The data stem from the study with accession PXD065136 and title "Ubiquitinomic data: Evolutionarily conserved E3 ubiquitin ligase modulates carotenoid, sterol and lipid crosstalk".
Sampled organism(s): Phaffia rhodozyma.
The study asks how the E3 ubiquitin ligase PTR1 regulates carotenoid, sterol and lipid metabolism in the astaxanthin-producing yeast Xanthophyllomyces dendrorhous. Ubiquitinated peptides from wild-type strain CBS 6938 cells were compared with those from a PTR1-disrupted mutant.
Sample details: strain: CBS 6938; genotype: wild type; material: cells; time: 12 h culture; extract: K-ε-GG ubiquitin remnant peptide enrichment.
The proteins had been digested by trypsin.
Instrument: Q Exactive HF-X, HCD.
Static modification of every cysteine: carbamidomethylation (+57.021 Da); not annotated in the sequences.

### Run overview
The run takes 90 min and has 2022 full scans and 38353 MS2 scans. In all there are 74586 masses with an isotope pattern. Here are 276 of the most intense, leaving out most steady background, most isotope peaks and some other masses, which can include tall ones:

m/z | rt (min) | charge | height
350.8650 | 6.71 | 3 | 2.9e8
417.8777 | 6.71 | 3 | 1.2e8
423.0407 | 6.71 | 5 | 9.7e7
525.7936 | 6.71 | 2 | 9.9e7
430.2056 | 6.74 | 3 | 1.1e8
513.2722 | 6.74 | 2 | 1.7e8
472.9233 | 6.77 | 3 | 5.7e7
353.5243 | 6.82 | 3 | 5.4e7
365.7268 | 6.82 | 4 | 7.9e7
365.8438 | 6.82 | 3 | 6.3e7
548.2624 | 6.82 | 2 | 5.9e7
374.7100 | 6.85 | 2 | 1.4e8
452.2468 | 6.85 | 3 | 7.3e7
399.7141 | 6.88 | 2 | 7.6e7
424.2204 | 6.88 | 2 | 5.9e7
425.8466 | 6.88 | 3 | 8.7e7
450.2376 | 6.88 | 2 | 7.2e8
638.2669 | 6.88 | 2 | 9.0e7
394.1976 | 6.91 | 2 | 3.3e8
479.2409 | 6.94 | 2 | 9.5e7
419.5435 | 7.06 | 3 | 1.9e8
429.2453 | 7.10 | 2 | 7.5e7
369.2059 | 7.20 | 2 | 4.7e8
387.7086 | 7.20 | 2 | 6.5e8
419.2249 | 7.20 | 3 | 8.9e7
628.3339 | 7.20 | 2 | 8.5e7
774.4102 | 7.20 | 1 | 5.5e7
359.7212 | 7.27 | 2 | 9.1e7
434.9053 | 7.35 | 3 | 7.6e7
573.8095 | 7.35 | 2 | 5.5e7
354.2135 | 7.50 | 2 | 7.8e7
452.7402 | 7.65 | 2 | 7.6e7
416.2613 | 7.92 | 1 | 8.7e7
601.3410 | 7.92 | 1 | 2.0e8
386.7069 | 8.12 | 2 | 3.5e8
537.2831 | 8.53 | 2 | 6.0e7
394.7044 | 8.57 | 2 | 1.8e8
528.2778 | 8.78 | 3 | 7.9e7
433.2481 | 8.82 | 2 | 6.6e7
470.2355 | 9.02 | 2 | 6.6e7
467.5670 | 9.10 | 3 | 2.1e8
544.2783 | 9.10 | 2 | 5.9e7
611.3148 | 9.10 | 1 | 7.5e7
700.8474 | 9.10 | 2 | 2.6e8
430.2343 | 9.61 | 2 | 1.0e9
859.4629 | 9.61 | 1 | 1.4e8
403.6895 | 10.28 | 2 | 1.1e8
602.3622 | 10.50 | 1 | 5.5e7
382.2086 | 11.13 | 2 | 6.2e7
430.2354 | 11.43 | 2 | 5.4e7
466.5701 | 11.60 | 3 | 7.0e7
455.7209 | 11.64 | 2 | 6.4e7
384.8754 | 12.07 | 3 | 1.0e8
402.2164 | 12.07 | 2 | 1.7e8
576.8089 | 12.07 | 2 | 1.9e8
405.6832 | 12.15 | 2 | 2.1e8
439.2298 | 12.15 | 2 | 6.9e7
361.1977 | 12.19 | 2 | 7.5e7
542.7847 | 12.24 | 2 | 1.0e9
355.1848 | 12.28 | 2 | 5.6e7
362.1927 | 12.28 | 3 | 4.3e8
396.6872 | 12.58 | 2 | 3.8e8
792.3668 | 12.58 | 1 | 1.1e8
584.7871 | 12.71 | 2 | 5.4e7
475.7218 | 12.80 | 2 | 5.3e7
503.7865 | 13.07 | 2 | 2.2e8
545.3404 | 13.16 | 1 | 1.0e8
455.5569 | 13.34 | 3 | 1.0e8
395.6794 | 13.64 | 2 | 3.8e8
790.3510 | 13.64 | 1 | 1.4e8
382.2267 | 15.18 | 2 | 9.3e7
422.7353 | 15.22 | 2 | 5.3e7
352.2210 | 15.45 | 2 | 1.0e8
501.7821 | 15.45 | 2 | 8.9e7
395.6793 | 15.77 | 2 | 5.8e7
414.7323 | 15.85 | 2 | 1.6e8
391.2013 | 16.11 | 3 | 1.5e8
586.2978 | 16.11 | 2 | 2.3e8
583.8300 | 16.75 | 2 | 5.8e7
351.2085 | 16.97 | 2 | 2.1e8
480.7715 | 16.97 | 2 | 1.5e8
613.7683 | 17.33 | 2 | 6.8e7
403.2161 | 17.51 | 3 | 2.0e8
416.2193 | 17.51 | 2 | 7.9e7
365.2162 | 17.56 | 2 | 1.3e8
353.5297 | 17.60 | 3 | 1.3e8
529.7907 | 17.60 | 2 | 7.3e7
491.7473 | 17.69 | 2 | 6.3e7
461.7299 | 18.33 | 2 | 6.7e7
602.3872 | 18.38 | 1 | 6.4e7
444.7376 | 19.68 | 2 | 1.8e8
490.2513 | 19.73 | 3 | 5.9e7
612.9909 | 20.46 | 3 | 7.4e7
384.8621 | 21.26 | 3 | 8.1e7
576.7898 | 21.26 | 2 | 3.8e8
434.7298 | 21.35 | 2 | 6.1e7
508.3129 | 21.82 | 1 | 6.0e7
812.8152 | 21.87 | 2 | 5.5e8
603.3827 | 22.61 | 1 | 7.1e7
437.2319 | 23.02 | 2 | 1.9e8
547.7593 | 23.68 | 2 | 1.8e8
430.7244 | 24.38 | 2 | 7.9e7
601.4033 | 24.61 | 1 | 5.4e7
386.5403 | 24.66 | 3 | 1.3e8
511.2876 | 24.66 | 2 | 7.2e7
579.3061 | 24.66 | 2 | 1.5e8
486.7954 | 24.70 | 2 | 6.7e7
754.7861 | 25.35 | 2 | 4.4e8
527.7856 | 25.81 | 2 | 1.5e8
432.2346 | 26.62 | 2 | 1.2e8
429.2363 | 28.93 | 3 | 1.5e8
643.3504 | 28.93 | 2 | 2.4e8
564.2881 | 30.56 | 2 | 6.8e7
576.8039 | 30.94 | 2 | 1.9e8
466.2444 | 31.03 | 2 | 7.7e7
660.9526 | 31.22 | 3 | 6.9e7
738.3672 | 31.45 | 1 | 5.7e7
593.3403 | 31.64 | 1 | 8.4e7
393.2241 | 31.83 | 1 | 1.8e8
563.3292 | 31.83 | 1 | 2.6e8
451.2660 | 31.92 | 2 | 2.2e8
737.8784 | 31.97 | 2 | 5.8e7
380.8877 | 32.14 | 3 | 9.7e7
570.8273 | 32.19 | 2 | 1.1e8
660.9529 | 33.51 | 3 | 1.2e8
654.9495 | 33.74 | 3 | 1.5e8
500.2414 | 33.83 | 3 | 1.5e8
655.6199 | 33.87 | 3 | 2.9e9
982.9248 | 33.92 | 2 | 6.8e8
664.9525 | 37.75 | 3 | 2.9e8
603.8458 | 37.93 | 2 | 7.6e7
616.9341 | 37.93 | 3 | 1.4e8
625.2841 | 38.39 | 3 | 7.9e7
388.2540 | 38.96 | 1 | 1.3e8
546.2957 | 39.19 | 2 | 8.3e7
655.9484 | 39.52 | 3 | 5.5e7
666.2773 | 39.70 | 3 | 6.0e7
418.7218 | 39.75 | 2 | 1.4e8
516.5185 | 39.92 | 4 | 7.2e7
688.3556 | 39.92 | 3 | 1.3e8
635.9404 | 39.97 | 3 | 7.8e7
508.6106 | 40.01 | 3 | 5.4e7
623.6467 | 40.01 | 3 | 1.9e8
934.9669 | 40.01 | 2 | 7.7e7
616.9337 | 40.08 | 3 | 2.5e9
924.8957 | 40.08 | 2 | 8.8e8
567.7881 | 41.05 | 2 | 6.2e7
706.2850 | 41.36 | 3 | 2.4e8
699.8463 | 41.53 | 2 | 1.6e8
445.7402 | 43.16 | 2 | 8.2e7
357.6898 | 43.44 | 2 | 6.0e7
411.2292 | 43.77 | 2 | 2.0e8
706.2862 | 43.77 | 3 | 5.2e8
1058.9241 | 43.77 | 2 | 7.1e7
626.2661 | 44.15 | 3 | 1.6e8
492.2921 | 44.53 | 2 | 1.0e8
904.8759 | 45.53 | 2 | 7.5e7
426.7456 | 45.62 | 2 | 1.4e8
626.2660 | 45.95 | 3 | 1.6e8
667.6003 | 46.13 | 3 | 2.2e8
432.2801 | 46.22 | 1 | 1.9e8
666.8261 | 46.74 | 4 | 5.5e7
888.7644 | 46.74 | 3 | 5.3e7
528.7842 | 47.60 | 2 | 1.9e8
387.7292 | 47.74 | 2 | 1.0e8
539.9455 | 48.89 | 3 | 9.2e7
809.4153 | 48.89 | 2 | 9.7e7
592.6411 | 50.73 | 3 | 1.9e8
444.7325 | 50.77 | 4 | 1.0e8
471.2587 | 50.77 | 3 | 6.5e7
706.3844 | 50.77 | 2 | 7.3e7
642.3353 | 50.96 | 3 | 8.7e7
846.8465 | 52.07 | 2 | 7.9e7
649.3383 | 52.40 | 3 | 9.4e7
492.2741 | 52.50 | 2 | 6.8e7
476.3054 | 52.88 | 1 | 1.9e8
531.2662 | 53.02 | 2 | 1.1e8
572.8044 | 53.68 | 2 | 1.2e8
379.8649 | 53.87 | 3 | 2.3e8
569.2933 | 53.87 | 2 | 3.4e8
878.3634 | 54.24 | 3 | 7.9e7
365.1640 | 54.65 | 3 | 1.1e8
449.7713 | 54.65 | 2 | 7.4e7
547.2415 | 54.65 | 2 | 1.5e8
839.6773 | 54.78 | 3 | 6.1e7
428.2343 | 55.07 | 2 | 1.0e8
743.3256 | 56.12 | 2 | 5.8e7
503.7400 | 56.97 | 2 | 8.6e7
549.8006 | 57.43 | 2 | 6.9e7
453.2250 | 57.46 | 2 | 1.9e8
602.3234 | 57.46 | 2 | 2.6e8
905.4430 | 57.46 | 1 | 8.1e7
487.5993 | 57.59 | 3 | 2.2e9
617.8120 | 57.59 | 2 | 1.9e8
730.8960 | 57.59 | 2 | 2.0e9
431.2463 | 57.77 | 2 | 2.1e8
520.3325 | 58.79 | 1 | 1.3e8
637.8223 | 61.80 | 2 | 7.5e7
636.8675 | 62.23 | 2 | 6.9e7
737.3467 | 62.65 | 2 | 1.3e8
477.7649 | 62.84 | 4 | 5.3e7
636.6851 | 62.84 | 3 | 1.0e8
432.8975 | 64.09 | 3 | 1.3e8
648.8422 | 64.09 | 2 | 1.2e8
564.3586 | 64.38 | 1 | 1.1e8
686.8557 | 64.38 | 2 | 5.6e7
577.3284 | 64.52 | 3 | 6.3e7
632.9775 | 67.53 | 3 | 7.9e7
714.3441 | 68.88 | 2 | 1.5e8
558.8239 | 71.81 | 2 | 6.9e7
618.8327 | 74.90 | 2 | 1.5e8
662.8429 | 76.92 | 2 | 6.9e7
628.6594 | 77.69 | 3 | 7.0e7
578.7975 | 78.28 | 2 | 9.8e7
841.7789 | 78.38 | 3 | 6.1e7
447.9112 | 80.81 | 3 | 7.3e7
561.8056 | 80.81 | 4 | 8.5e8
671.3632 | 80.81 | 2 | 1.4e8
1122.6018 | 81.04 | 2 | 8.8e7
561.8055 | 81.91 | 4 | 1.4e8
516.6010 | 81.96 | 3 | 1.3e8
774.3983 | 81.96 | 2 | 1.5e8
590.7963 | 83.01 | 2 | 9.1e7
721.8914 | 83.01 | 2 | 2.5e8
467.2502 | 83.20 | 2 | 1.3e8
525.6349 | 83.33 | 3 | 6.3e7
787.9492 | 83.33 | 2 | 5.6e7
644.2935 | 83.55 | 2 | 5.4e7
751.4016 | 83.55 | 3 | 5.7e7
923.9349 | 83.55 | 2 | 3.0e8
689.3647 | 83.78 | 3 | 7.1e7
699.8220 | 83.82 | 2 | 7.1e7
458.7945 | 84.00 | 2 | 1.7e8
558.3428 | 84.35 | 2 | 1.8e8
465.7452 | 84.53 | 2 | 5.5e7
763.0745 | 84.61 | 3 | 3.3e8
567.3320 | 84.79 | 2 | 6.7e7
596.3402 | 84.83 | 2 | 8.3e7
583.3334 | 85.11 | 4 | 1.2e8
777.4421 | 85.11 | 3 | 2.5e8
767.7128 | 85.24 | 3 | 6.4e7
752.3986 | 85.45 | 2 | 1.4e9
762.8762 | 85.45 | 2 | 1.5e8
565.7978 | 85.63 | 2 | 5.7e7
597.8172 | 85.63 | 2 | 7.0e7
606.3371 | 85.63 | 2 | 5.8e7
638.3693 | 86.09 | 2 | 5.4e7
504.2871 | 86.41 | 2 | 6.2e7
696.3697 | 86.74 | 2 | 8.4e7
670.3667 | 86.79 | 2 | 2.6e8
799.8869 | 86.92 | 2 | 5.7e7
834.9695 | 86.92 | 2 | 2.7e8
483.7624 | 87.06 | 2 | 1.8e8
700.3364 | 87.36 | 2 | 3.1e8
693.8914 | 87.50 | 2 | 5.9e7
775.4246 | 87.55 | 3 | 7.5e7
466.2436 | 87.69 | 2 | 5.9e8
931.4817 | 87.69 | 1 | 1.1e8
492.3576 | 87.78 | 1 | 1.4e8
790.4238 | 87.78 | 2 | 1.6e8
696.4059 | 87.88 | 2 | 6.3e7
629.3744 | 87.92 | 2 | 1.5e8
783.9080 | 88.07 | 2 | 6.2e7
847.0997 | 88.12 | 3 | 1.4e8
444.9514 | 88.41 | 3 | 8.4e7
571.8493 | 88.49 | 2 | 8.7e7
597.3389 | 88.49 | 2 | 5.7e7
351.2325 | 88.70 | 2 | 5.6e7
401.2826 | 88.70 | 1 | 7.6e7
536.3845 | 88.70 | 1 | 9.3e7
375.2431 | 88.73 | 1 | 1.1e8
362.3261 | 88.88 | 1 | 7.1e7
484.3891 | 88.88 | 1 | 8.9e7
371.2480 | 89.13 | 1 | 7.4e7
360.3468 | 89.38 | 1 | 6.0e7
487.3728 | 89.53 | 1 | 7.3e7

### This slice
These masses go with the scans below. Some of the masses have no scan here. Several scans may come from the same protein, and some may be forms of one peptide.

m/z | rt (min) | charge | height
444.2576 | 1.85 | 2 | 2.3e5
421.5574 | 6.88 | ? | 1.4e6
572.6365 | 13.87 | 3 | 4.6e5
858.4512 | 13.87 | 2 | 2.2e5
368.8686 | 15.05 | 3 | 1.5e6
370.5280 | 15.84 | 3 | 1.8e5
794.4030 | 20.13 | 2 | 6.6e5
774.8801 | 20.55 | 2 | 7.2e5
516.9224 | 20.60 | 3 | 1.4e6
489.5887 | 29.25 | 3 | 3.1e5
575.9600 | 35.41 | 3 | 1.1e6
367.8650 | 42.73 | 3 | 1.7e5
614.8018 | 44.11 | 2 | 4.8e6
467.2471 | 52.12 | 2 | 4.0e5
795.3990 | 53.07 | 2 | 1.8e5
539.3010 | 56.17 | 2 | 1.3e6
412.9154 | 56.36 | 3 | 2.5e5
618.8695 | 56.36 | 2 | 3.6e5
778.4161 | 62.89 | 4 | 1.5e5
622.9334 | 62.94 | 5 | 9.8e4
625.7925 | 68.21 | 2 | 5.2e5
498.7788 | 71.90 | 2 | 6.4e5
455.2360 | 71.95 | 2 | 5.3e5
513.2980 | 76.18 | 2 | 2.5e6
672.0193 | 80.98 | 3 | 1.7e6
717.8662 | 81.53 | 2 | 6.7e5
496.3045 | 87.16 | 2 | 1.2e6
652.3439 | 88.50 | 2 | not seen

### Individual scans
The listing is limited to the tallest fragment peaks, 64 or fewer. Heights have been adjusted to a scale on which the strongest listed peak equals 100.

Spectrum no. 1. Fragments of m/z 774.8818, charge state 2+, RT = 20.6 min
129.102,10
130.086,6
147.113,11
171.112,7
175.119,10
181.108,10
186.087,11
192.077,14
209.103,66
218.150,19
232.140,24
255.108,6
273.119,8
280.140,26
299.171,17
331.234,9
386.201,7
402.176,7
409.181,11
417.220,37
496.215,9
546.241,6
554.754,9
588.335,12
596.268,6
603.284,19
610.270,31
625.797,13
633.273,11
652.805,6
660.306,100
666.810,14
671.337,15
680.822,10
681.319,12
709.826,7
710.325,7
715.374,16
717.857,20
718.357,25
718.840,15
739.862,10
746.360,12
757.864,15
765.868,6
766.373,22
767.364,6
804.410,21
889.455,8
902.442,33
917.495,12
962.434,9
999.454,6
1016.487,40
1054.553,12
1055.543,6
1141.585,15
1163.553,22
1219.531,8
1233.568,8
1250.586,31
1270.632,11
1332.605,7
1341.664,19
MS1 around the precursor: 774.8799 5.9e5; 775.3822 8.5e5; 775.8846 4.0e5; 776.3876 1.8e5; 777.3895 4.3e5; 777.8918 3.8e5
Putative peptide: IGQSFNK[+114.0429]GGEGQGR, near certain, 99%
Peak labels: 175.119 y1, 232.140 y2, 417.220 y4, 603.284 y6, 660.306 y7, 902.442 y8, 1016.487 y9, 1163.553 y10, 1250.586 y11, 625.797 y11++, 171.112 b2, 299.171 b3, 386.201 b4, 889.455 b7, 999.454 y9-NH3, 1233.568 y11-NH3, 680.822 y12-H2O++, 681.319 y12-NH3++, 709.826 y13-NH3++, 765.868 precursor-H2O++, 766.373 precursor-NH3++, 186.087 int(GQ), 255.108 int(GQS-H2O), 273.119 int(GQS), 710.325 y13-NH3++ M+1

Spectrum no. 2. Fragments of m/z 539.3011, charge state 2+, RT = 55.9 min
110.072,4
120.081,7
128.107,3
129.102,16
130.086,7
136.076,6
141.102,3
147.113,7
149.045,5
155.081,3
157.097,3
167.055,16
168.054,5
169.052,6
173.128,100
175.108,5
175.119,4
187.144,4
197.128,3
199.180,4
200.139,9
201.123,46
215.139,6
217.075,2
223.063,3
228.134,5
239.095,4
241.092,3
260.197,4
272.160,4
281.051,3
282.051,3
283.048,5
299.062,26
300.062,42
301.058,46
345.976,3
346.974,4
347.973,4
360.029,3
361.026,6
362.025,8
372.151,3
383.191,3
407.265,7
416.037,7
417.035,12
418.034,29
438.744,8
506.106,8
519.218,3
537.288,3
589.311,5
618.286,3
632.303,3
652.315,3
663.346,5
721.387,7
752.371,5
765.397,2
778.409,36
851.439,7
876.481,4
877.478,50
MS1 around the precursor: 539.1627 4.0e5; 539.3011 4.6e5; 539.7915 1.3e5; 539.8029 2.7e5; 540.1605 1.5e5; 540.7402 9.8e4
Putative peptide: TVVGGQEFLK, near certain, 99%
Peak labels: 147.113 y1, 260.197 y2, 407.265 y3, 721.387 y6, 778.409 y7, 877.478 y8, 201.123 b2, 129.102 y1-H2O, 130.086 y1-NH3, 173.128 a2, 157.097 int(VG), 372.151 int(GGQE), 120.081 Imm-F

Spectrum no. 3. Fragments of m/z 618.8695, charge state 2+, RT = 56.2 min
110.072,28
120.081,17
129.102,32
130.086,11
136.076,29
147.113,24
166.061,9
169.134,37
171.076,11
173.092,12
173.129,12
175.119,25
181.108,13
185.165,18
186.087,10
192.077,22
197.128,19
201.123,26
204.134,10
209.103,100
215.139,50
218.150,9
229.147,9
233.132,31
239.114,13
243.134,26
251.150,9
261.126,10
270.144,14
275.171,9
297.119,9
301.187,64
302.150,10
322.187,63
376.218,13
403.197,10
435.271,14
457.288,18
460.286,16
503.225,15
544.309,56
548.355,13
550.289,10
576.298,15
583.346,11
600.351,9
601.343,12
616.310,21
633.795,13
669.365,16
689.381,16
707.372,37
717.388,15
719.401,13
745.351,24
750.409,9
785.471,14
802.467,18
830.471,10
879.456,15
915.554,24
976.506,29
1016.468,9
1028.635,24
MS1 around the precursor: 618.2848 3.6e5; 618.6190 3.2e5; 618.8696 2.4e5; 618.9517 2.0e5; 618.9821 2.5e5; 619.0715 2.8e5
Putative peptide: AHLLLISSTPGK, near certain, 99%
Peak labels: 147.113 y1, 204.134 y2, 301.187 y3, 576.298 y6, 689.381 y7, 802.467 y8, 915.554 y9, 1028.635 y10, 583.346 y11++, 209.103 b2, 322.187 b3, 435.271 b4, 548.355 b5, 129.102 y1-H2O, 130.086 y1-NH3, 181.108 a2, 110.072 Imm-H

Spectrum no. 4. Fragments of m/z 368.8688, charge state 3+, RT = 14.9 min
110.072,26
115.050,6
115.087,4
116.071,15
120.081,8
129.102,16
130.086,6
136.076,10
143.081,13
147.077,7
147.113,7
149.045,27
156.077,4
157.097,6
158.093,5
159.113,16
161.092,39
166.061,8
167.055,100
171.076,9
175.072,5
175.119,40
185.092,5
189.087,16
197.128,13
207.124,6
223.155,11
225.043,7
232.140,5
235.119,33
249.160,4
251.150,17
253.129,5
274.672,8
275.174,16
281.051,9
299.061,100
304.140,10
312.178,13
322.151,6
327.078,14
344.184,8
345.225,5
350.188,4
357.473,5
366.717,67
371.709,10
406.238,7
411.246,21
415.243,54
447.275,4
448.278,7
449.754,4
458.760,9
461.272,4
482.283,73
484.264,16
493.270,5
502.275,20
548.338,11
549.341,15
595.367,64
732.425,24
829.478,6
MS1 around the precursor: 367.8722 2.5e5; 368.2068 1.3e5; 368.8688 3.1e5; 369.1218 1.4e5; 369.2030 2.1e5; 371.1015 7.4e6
Putative peptide: TSSPHLAVHR, near certain, 99%
Peak labels: 175.119 y1, 312.178 y2, 411.246 y3, 482.283 y4, 595.367 y5, 732.425 y6, 366.717 y6++, 829.478 y7, 415.243 y7++, 458.760 y8++, 502.275 y9++, 189.087 b2, 158.093 y1-NH3, 449.754 y8-H2O++, 493.270 y9-H2O++, 171.076 b2-H2O, 161.092 a2, 147.077 int(SS-CO), 157.097 int(SP-CO), 175.072 int(SS), 185.092 int(SP), 207.124 int(PH-CO), 223.155 int(HL-CO), 235.119 int(PH), 251.150 int(HL), 304.140 int(SPH-H2O), 322.151 int(SPH), 110.072 Imm-H

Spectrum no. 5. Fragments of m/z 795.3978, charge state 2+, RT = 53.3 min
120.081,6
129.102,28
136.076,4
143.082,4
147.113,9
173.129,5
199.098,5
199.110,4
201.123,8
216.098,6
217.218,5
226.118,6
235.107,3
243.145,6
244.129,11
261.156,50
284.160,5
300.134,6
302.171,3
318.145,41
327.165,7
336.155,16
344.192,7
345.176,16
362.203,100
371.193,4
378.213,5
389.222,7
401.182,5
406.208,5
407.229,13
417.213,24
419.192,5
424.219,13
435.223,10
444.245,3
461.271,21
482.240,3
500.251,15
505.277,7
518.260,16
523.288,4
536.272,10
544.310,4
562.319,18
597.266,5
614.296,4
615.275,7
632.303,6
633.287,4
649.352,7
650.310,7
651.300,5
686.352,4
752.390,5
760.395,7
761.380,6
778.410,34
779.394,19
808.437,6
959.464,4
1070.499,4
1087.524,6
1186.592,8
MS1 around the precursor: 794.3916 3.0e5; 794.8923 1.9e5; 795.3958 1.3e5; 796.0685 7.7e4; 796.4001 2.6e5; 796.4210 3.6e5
Putative peptide: not identified

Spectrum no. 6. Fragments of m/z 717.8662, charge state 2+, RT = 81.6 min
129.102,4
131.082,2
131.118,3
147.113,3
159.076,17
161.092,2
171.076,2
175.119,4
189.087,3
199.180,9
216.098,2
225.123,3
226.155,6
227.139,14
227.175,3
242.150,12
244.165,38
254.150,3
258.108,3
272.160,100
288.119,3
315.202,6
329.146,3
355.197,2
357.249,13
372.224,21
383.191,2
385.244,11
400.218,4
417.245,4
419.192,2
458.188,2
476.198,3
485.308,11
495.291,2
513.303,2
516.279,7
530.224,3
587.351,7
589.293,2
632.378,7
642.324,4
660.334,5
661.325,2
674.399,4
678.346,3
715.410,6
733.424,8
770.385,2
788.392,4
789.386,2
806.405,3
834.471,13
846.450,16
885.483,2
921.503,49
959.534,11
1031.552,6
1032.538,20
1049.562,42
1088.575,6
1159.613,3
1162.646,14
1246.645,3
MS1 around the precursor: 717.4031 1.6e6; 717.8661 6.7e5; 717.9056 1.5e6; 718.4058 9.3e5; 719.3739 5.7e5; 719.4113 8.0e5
Putative peptide: TSSAEIMQGIIER, near certain, 99%
Peak labels: 175.119 y1, 417.245 y3, 587.351 y5, 715.410 y6, 846.450 y7, 959.534 y8, 1088.575 y9, 1159.613 y10, 1246.645 y11, 189.087 b2, 476.198 b5, 400.218 y3-NH3, 513.303 y4-NH3, 171.076 b2-H2O, 258.108 b3-H2O, 329.146 b4-H2O, 458.188 b5-H2O, 161.092 a2
Apparently also in the isolation window: TGLIQSTTFLGAPK (2+), giving 147.113 y1, 159.076 b2, 244.165 y2, 272.160 b3, 315.202 y3, 372.224 y4, 385.244 b4, 485.308 y5, 632.378 y6, 733.424 y7, 834.471 y8, 921.503 y9, 1049.562 y10, 1162.646 y11

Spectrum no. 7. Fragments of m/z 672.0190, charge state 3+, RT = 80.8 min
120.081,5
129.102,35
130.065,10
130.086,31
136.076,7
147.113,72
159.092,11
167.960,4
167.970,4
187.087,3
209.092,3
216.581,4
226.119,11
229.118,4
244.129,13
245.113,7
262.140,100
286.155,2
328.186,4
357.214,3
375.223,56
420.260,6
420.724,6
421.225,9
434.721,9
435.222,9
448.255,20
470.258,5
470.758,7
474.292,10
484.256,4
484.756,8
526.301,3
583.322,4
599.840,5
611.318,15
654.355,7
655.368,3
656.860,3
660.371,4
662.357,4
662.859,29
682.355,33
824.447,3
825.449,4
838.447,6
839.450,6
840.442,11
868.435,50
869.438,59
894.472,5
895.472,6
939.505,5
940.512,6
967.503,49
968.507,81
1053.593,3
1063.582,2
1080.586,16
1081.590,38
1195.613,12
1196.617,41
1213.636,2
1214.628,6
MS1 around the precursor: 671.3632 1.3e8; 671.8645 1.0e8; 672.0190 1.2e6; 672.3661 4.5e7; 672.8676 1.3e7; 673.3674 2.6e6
Putative peptide: no reliable match

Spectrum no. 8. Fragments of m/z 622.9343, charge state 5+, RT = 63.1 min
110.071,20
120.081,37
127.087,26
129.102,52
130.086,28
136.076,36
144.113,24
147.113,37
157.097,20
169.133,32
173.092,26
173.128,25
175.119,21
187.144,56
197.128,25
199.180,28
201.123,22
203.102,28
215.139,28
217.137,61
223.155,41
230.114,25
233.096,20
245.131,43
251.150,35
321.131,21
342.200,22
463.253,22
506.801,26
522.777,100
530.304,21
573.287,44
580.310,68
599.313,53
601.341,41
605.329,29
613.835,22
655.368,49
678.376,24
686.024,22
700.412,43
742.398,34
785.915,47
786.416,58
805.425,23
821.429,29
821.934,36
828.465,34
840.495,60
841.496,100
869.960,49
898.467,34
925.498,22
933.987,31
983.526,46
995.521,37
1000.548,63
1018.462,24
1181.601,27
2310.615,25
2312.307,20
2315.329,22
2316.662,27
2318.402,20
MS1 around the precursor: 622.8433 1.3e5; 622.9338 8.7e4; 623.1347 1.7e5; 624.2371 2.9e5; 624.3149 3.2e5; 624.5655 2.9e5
Putative peptide: TTAKEPTLTLSTAGPASSSPTKPHAPSVFTK, very likely, 90%
Peak labels: 147.113 y1, 678.376 y6, 983.526 y9, 655.368 y12++, 742.398 y14++, 785.915 y15++, 821.429 y16++, 869.960 y17++, 580.310 y17+++, 898.467 y18++, 599.313 y18+++, 933.987 y19++, 203.102 b2, 1181.601 b24++, 129.102 y1-H2O, 130.086 y1-NH3, 925.498 b9-H2O, 463.253 b9-H2O++, 613.835 b12-H2O++, 805.425 b17-H2O++, 230.114 int(TAG), 110.071 Imm-H, 120.081 Imm-F, 786.416 y15++ M+1, 821.934 y16++ M+1

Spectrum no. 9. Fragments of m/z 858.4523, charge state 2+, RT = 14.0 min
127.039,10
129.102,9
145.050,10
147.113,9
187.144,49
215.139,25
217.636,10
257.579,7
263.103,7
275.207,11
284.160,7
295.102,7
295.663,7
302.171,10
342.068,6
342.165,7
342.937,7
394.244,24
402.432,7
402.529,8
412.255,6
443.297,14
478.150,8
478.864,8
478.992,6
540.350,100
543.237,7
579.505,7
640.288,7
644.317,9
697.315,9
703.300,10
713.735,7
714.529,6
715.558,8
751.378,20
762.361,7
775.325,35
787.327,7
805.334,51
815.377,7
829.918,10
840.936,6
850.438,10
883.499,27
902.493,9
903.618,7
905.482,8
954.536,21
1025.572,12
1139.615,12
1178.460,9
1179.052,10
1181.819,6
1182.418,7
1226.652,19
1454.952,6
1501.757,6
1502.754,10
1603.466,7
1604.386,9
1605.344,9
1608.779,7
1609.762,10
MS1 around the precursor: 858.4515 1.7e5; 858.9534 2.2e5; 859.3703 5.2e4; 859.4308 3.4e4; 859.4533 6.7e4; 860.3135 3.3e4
Putative peptide: TLSSTSNAASQQPPAKK, near certain, 99%
Peak labels: 147.113 y1, 275.207 y2, 443.297 y4, 540.350 y5, 883.499 y8, 954.536 y9, 1025.572 y10, 1139.615 y11, 1226.652 y12, 1501.757 y15, 751.378 y15++, 215.139 b2, 302.171 b3, 762.361 b8, 129.102 y1-H2O, 284.160 b3-H2O, 187.144 a2, 394.244 int(PPAK), 1502.754 y15 M+1

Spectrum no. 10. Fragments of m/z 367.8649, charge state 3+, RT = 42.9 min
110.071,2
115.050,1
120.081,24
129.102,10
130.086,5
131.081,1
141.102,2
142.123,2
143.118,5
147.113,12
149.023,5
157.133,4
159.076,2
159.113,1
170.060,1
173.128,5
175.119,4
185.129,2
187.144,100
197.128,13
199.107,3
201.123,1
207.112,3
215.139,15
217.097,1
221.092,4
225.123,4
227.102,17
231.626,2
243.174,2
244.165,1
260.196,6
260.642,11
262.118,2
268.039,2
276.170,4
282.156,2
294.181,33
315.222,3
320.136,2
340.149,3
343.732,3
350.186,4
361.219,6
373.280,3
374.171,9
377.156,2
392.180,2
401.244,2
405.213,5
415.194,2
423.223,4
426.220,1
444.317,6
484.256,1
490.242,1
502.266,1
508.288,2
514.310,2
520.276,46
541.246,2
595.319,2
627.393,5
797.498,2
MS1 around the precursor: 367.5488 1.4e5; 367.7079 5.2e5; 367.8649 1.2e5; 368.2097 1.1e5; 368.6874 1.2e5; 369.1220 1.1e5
Putative peptide: QAHGLSFSVR, likely, 65%
Peak labels: 175.119 y1, 361.219 y3, 508.288 y4, 595.319 y5, 320.136 b3-NH3, 377.156 b4-NH3, 490.242 b5-NH3, 110.071 Imm-H, 120.081 Imm-F

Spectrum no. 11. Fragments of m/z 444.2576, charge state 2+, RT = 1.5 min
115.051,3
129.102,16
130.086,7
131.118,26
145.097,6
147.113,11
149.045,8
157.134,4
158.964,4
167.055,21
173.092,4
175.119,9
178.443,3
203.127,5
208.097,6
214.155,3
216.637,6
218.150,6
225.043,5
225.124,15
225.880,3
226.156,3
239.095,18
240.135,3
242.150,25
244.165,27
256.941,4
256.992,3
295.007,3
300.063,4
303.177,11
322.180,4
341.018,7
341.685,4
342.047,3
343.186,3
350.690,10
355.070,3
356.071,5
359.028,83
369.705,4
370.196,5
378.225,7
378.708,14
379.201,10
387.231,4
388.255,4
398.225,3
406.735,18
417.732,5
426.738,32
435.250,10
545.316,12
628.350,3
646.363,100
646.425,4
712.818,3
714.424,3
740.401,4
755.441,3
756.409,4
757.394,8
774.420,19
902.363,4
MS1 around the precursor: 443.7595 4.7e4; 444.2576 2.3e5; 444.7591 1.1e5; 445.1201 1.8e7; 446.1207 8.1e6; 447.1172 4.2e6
Putative peptide: unassigned

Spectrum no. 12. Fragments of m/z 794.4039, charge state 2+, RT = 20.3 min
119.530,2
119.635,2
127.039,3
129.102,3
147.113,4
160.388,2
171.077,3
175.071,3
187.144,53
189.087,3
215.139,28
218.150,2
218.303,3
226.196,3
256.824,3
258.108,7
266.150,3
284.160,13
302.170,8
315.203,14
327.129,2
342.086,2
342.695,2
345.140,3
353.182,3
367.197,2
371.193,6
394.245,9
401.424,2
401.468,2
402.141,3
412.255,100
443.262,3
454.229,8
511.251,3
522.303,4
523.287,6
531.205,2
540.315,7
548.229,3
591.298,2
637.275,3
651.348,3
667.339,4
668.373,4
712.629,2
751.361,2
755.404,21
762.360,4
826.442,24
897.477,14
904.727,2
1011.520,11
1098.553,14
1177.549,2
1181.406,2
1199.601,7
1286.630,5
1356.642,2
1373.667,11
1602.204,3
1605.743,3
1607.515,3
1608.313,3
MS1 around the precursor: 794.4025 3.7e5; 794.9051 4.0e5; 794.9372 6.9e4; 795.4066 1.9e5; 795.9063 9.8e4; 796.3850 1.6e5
Against scan 9, the neutral mass is about 128.10 Da lighter. Shared peaks include scan 9's b2, b3, b8 and y1. Moved by the same mass: that scan's y4 to 315.203 (y3 here), y5 to 412.255 (y4 here), y8 to 755.404 (y7 here), y9 to 826.442 (y8 here), y10 to 897.477 (y9 here).
Putative peptide: TLSSTSNAASQQPPAK, near certain, 99%
Peak labels: 147.113 y1, 218.150 y2, 315.203 y3, 412.255 y4, 540.315 y5, 668.373 y6, 755.404 y7, 826.442 y8, 897.477 y9, 1011.520 y10, 1098.553 y11, 1199.601 y12, 1286.630 y13, 1373.667 y14, 215.139 b2, 302.170 b3, 762.360 b8, 129.102 y1-H2O, 394.245 y4-H2O, 523.287 y5-NH3, 651.348 y6-NH3, 591.298 y12-H2O++, 1356.642 y14-NH3, 284.160 b3-H2O, 371.193 b4-H2O, 187.144 a2, 171.077 int(ST-H2O), 175.071 int(SS), 189.087 int(ST), 266.150 int(PPA)

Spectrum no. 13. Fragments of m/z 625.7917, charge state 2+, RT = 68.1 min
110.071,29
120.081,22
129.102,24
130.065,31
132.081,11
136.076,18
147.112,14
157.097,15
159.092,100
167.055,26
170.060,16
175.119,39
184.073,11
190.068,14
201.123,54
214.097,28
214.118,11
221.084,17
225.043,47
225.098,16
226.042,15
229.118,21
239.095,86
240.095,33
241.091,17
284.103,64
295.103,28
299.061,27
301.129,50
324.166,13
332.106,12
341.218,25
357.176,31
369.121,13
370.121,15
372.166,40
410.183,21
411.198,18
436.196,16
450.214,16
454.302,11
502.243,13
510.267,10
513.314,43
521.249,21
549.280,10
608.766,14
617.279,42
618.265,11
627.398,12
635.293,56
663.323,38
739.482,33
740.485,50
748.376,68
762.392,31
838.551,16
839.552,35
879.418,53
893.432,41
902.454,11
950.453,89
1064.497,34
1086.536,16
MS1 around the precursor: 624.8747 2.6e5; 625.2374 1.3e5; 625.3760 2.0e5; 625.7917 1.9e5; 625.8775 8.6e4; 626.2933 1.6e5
Putative peptide: WNAMLNAGSMR, near certain, 99%
Peak labels: 175.119 y1, 450.214 y4, 521.249 y5, 635.293 y6, 748.376 y7, 879.418 y8, 950.453 y9, 1064.497 y10, 301.129 b2, 372.166 b3, 618.265 y6-NH3, 284.103 b2-NH3, 617.279 precursor-NH3++, 159.092 Imm-W
Apparently also in the isolation window: DLQMVNITCR (2+), giving 229.118 b2, 357.176 b3, 436.196 y3, 549.280 y4, 663.323 y5, 762.392 y6, 893.432 y7

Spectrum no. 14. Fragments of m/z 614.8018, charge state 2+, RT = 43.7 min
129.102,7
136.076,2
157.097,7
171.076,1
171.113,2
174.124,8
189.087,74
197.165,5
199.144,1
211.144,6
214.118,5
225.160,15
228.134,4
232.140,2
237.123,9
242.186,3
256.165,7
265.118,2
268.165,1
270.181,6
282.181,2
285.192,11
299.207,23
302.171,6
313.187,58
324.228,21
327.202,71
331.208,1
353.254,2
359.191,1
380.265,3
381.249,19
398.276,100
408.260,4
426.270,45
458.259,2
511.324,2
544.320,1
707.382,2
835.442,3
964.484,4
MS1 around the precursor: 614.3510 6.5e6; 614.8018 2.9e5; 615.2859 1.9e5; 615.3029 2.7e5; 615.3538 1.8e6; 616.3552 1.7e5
Putative peptide: TYEQYNVVGR, very likely, 90%
Peak labels: 232.140 y2, 331.208 y3, 544.320 y5, 707.382 y6, 835.442 y7, 964.484 y8, 265.118 b2, 237.123 a2, 136.076 Imm-Y

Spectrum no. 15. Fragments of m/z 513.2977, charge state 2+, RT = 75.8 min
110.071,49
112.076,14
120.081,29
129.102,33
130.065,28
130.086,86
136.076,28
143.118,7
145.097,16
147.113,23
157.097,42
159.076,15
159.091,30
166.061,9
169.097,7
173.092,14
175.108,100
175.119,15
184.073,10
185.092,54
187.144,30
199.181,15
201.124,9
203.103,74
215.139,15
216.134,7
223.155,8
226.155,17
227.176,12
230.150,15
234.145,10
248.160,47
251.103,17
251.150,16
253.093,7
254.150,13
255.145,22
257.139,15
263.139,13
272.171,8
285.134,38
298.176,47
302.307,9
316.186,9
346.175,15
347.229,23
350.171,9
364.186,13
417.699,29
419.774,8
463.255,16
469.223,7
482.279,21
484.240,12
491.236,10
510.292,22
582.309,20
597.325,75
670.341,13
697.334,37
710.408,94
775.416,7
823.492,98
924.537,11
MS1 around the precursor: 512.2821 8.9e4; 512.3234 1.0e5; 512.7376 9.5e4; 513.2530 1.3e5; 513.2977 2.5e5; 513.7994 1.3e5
Putative peptide: TTLLSYVTK, near certain, 99%
Peak labels: 147.113 y1, 248.160 y2, 347.229 y3, 510.292 y4, 597.325 y5, 710.408 y6, 823.492 y7, 924.537 y8, 203.103 b2, 316.186 b3, 129.102 y1-H2O, 130.086 y1-NH3, 230.150 y2-H2O, 185.092 b2-H2O, 298.176 b3-H2O, 175.108 a2, 187.144 int(TL-CO), 199.181 int(LL-CO), 201.124 int(LS), 215.139 int(TL), 227.176 int(LL), 251.103 int(SY), 263.139 int(YV), 346.175 int(LSY-H2O), 350.171 int(SYV), 364.186 int(LSY), 463.255 int(LSYV), 136.076 Imm-Y

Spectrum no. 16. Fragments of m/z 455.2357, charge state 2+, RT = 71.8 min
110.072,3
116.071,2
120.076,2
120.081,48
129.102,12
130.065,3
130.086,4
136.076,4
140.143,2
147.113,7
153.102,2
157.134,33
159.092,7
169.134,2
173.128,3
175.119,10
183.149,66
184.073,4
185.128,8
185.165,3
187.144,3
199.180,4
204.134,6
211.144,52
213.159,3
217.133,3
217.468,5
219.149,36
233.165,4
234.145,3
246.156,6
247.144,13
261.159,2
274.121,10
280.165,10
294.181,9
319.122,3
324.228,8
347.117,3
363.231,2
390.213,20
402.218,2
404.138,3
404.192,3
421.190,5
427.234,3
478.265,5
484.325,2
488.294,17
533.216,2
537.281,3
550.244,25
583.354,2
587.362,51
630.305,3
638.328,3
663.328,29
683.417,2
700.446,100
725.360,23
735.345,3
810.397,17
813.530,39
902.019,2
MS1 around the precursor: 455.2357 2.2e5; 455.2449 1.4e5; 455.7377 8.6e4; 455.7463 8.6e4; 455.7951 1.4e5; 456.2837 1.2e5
Putative peptide: VFICWGK, near certain, 99%
Peak labels: 147.113 y1, 204.134 y2, 390.213 y3, 550.244 y4, 663.328 y5, 810.397 y6, 247.144 b2, 129.102 y1-H2O, 130.086 y1-NH3, 533.216 y4-NH3, 219.149 a2, 404.138 int(CWG), 421.190 int(FIC), 120.081 Imm-F, 159.092 Imm-W

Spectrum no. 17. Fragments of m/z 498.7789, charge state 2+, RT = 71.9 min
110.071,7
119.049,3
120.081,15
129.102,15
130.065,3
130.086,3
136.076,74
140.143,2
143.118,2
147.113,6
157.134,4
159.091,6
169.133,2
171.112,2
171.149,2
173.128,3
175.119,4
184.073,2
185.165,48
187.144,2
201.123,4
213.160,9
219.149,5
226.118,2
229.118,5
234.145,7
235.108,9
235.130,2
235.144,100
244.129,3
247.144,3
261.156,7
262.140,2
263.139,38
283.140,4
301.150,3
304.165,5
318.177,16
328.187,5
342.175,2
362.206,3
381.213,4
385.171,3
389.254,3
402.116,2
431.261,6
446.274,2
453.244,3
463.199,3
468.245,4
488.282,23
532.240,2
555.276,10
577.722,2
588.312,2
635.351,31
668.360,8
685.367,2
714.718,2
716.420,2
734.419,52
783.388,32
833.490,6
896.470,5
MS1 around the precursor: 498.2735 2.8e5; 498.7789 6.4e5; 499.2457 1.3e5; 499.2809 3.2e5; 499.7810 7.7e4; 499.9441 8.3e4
Putative peptide: YVVFGLGNK, near certain, 99%
Peak labels: 147.113 y1, 261.156 y2, 318.177 y3, 431.261 y4, 488.282 y5, 635.351 y6, 734.419 y7, 833.490 y8, 263.139 b2, 362.206 b3, 129.102 y1-H2O, 130.086 y1-NH3, 244.129 y2-NH3, 301.150 y3-NH3, 235.144 a2, 143.118 int(GL-CO), 171.112 int(GL), 219.149 int(VF-CO), 247.144 int(VF), 304.165 int(VFG), 342.175 int(GLGN), 120.081 Imm-F, 136.076 Imm-Y

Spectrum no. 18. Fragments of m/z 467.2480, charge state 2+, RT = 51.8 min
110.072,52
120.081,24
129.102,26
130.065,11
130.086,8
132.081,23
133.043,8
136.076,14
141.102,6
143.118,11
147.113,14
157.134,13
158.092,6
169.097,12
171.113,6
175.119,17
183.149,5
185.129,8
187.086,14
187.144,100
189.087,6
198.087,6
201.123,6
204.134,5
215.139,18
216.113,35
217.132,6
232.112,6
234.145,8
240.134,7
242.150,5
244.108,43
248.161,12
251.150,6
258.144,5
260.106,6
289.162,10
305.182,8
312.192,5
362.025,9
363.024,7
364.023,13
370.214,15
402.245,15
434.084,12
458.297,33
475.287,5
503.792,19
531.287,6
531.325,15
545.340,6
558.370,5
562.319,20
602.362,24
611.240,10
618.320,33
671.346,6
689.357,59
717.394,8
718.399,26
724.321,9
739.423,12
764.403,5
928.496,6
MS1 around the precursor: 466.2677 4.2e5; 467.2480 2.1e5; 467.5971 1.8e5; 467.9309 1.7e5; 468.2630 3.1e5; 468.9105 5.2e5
Putative peptide: unknown

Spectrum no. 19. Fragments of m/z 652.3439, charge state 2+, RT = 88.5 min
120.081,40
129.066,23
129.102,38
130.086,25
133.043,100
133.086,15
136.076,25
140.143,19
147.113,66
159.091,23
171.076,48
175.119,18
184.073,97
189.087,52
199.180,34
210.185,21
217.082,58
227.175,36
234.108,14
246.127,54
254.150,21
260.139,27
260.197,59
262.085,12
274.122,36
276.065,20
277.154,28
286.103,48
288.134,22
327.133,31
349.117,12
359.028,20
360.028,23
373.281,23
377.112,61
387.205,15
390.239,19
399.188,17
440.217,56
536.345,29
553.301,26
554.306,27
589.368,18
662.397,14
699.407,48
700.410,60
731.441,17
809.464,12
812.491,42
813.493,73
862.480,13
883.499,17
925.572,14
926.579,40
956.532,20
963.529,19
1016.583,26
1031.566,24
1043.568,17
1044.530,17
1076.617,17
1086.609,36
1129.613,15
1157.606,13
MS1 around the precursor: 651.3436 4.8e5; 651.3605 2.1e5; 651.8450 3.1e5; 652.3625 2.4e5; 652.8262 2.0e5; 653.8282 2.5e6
Putative peptide: TDCLIYYLLK selected as M+2, very likely, 90%
Peak labels: 147.113 y1, 260.197 y2, 373.281 y3, 536.345 y4, 699.407 y5, 812.491 y6, 925.572 y7, 217.082 b2, 377.112 b3, 129.102 y1-H2O, 130.086 y1-NH3, 189.087 a2, 349.117 a3, 387.205 int(CLI), 390.239 int(LIY), 440.217 int(IYY), 553.301 int(LIYY), 133.043 Imm-C(cam), 136.076 Imm-Y, 554.306 int(LIYY) M+1, 700.410 y5 M+1, 813.493 y6 M+1, 926.579 y7 M+1

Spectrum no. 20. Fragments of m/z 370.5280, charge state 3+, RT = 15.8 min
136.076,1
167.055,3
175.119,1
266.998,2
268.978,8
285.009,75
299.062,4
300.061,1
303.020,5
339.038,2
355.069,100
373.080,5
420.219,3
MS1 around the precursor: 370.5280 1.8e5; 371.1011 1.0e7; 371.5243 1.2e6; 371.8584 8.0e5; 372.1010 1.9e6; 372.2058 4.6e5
Putative peptide: SAHPSPLSASR, toss-up, 60%
Peak labels: 175.119 y1, 420.219 y4

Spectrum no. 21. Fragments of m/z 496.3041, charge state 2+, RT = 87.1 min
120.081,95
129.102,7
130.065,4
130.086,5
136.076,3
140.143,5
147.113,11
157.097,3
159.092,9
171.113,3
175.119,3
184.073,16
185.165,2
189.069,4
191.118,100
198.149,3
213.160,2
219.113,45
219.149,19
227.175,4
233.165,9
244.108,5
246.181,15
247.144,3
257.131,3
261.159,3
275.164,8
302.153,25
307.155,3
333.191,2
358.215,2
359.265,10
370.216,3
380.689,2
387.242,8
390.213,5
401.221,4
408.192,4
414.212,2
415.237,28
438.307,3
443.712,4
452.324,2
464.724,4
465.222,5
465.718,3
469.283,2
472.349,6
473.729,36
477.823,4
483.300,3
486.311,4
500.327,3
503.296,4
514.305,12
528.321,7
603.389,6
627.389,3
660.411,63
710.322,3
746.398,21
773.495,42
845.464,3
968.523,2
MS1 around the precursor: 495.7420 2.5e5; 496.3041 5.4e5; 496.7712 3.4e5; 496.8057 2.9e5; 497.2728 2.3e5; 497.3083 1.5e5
Putative peptide: AFIGMLLVK, near certain, 99%
Peak labels: 147.113 y1, 246.181 y2, 359.265 y3, 472.349 y4, 603.389 y5, 660.411 y6, 773.495 y7, 219.113 b2, 129.102 y1-H2O, 130.086 y1-NH3, 191.118 a2, 171.113 int(IG), 185.165 int(LV-CO), 189.069 int(GM), 213.160 int(LV), 227.175 int(LL), 233.165 int(FI-CO), 261.159 int(FI), 302.153 int(IGM), 358.215 int(MLL), 415.237 int(IGML), 120.081 Imm-F
Apparently also in the isolation window: FVGWLGWK (2+), giving 247.144 b2, 333.191 y2, 390.213 y3, 503.296 y4, 746.398 y6, 845.464 y7

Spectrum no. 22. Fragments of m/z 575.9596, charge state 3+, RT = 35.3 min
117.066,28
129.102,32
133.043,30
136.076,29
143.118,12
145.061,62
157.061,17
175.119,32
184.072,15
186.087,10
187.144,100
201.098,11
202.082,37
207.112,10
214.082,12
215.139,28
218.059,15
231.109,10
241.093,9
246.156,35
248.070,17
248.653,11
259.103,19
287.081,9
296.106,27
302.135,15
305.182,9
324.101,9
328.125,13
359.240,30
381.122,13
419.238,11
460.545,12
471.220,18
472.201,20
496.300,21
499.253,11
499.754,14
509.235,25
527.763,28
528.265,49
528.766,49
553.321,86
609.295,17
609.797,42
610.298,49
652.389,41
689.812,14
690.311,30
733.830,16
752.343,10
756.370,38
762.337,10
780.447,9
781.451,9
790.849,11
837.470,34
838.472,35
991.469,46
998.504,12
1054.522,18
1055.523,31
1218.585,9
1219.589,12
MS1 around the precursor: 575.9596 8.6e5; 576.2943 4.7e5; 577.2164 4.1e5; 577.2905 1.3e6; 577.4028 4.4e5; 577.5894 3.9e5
Putative peptide: TLSFGTKPAASASSDGTK, toss-up, 55%
Peak labels: 305.182 y3, 752.343 y8, 991.469 y11, 756.370 y16++, 215.139 b2, 129.102 y1-H2O, 187.144 a2

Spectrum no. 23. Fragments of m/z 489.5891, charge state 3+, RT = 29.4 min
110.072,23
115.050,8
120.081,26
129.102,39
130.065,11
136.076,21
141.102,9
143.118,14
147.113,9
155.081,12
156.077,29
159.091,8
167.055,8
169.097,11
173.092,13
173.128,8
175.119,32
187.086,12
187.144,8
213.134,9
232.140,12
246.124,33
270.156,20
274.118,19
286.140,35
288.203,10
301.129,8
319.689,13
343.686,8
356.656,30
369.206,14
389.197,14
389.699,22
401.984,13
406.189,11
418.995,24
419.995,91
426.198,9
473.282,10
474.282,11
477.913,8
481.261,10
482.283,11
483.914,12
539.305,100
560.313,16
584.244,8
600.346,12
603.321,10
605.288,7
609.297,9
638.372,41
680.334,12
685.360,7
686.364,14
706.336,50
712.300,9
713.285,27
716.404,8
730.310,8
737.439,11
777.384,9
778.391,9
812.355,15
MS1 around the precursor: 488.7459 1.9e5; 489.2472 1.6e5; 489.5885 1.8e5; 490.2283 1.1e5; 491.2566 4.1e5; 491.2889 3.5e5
Putative peptide: QAYHTEVVGGHLR, near certain, 99%
Peak labels: 175.119 y1, 288.203 y2, 213.134 y3++, 482.283 y4, 539.305 y5, 270.156 y5++, 638.372 y6, 319.689 y6++, 737.439 y7, 730.310 b6, 584.244 b5-NH3, 712.300 b6-H2O, 713.285 b6-NH3, 356.656 b6-H2O++, 812.355 b7-NH3, 406.189 b7-H2O++, 483.914 precursor-NH3+++, 110.072 Imm-H, 136.076 Imm-Y

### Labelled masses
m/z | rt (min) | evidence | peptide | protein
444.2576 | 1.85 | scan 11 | not assigned | -
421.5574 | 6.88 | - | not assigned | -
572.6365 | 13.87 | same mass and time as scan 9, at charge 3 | TLSSTSNAASQQPPAKK | UNG1
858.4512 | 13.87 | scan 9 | TLSSTSNAASQQPPAKK | UNG1
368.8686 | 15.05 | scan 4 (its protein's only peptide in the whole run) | TSSPHLAVHR | ELYS-like domain (A0A0F7SK60) (rests on one peptide)
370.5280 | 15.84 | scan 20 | SAHPSPLSASR (uncertain) | UNG1, if the peptide is right
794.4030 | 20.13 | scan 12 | TLSSTSNAASQQPPAK | UNG1
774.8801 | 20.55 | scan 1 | IGQSFNK[+114.0429]GGEGQGR | FYVE finger containing protein (A0A0F7SVA6)
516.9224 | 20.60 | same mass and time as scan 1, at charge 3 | IGQSFNK[+114.0429]GGEGQGR | FYVE finger containing protein (A0A0F7SVA6)
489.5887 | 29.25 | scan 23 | QAYHTEVVGGHLR | crtR
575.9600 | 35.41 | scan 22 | TLSFGTKPAASASSDGTK (uncertain) | UNG1, if the peptide is right
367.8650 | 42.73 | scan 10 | QAHGLSFSVR (uncertain) | UNG1, if the peptide is right
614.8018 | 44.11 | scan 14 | TYEQYNVVGR | crtR
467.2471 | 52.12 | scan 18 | not assigned | -
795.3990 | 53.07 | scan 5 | not assigned | -
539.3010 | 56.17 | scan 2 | TVVGGQEFLK | UNG1
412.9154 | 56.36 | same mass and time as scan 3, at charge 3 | AHLLLISSTPGK | Predicted membrane protein, contains two CBS domains (A0A0F7SVG4)
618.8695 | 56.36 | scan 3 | AHLLLISSTPGK | Predicted membrane protein, contains two CBS domains (A0A0F7SVG4)
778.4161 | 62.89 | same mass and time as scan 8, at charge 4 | TTAKEPTLTLSTAGPASSSPTKPHAPSVFTK | UNG1
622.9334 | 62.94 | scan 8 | TTAKEPTLTLSTAGPASSSPTKPHAPSVFTK | UNG1
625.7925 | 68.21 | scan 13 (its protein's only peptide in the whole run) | WNAMLNAGSMR | Mitochondrial import inner membrane translocase, subunit TIM23 (A0A0F7SEQ7) (rests on one peptide)
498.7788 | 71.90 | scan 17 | YVVFGLGNK | crtR
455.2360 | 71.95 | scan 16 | VFICWGK | UNG1
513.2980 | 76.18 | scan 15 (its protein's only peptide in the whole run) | TTLLSYVTK | glucan endo-1,3-beta-D-glucosidase (A0A0F7SU62) (rests on one peptide)
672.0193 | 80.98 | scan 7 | not assigned | -
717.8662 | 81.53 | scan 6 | TSSAEIMQGIIER | Predicted membrane protein, contains two CBS domains (A0A0F7SVG4)
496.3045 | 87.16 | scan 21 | AFIGMLLVK | Predicted membrane protein, contains two CBS domains (A0A0F7SVG4)
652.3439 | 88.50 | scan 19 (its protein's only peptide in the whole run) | TDCLIYYLLK selected as M+2 | ELYS-like domain (A0A0F7SK60) (rests on one peptide)

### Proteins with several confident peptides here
- Scans 2, 8, 9, 12 and 16: 5 peptides of Uracil-DNA glycosylase (UNG1, A0A0F7SWY2, Phaffia rhodozyma). These scans cover residues 6-22, 45-75, 124-133 and 270-276 of its 367 residues. Scans 10, 20 and 22 may belong here too.
- Scans 3, 6 and 21: 3 peptides of Predicted membrane protein, contains two CBS domains (A0A0F7SVG4, Phaffia rhodozyma). These scans cover residues 250-258, 300-311 and 352-364 of its 418 residues.
- Scans 4 and 19: 2 peptides of ELYS-like domain (A0A0F7SK60, Phaffia rhodozyma). These scans cover residues 82-91 and 378-387 of its 882 residues.
- Scans 14, 17 and 23: 3 peptides of NADPH--cytochrome P450 reductase (crtR, A0A0P0K870, Phaffia rhodozyma). These scans cover residues 172-190 and 415-427 of its 747 residues.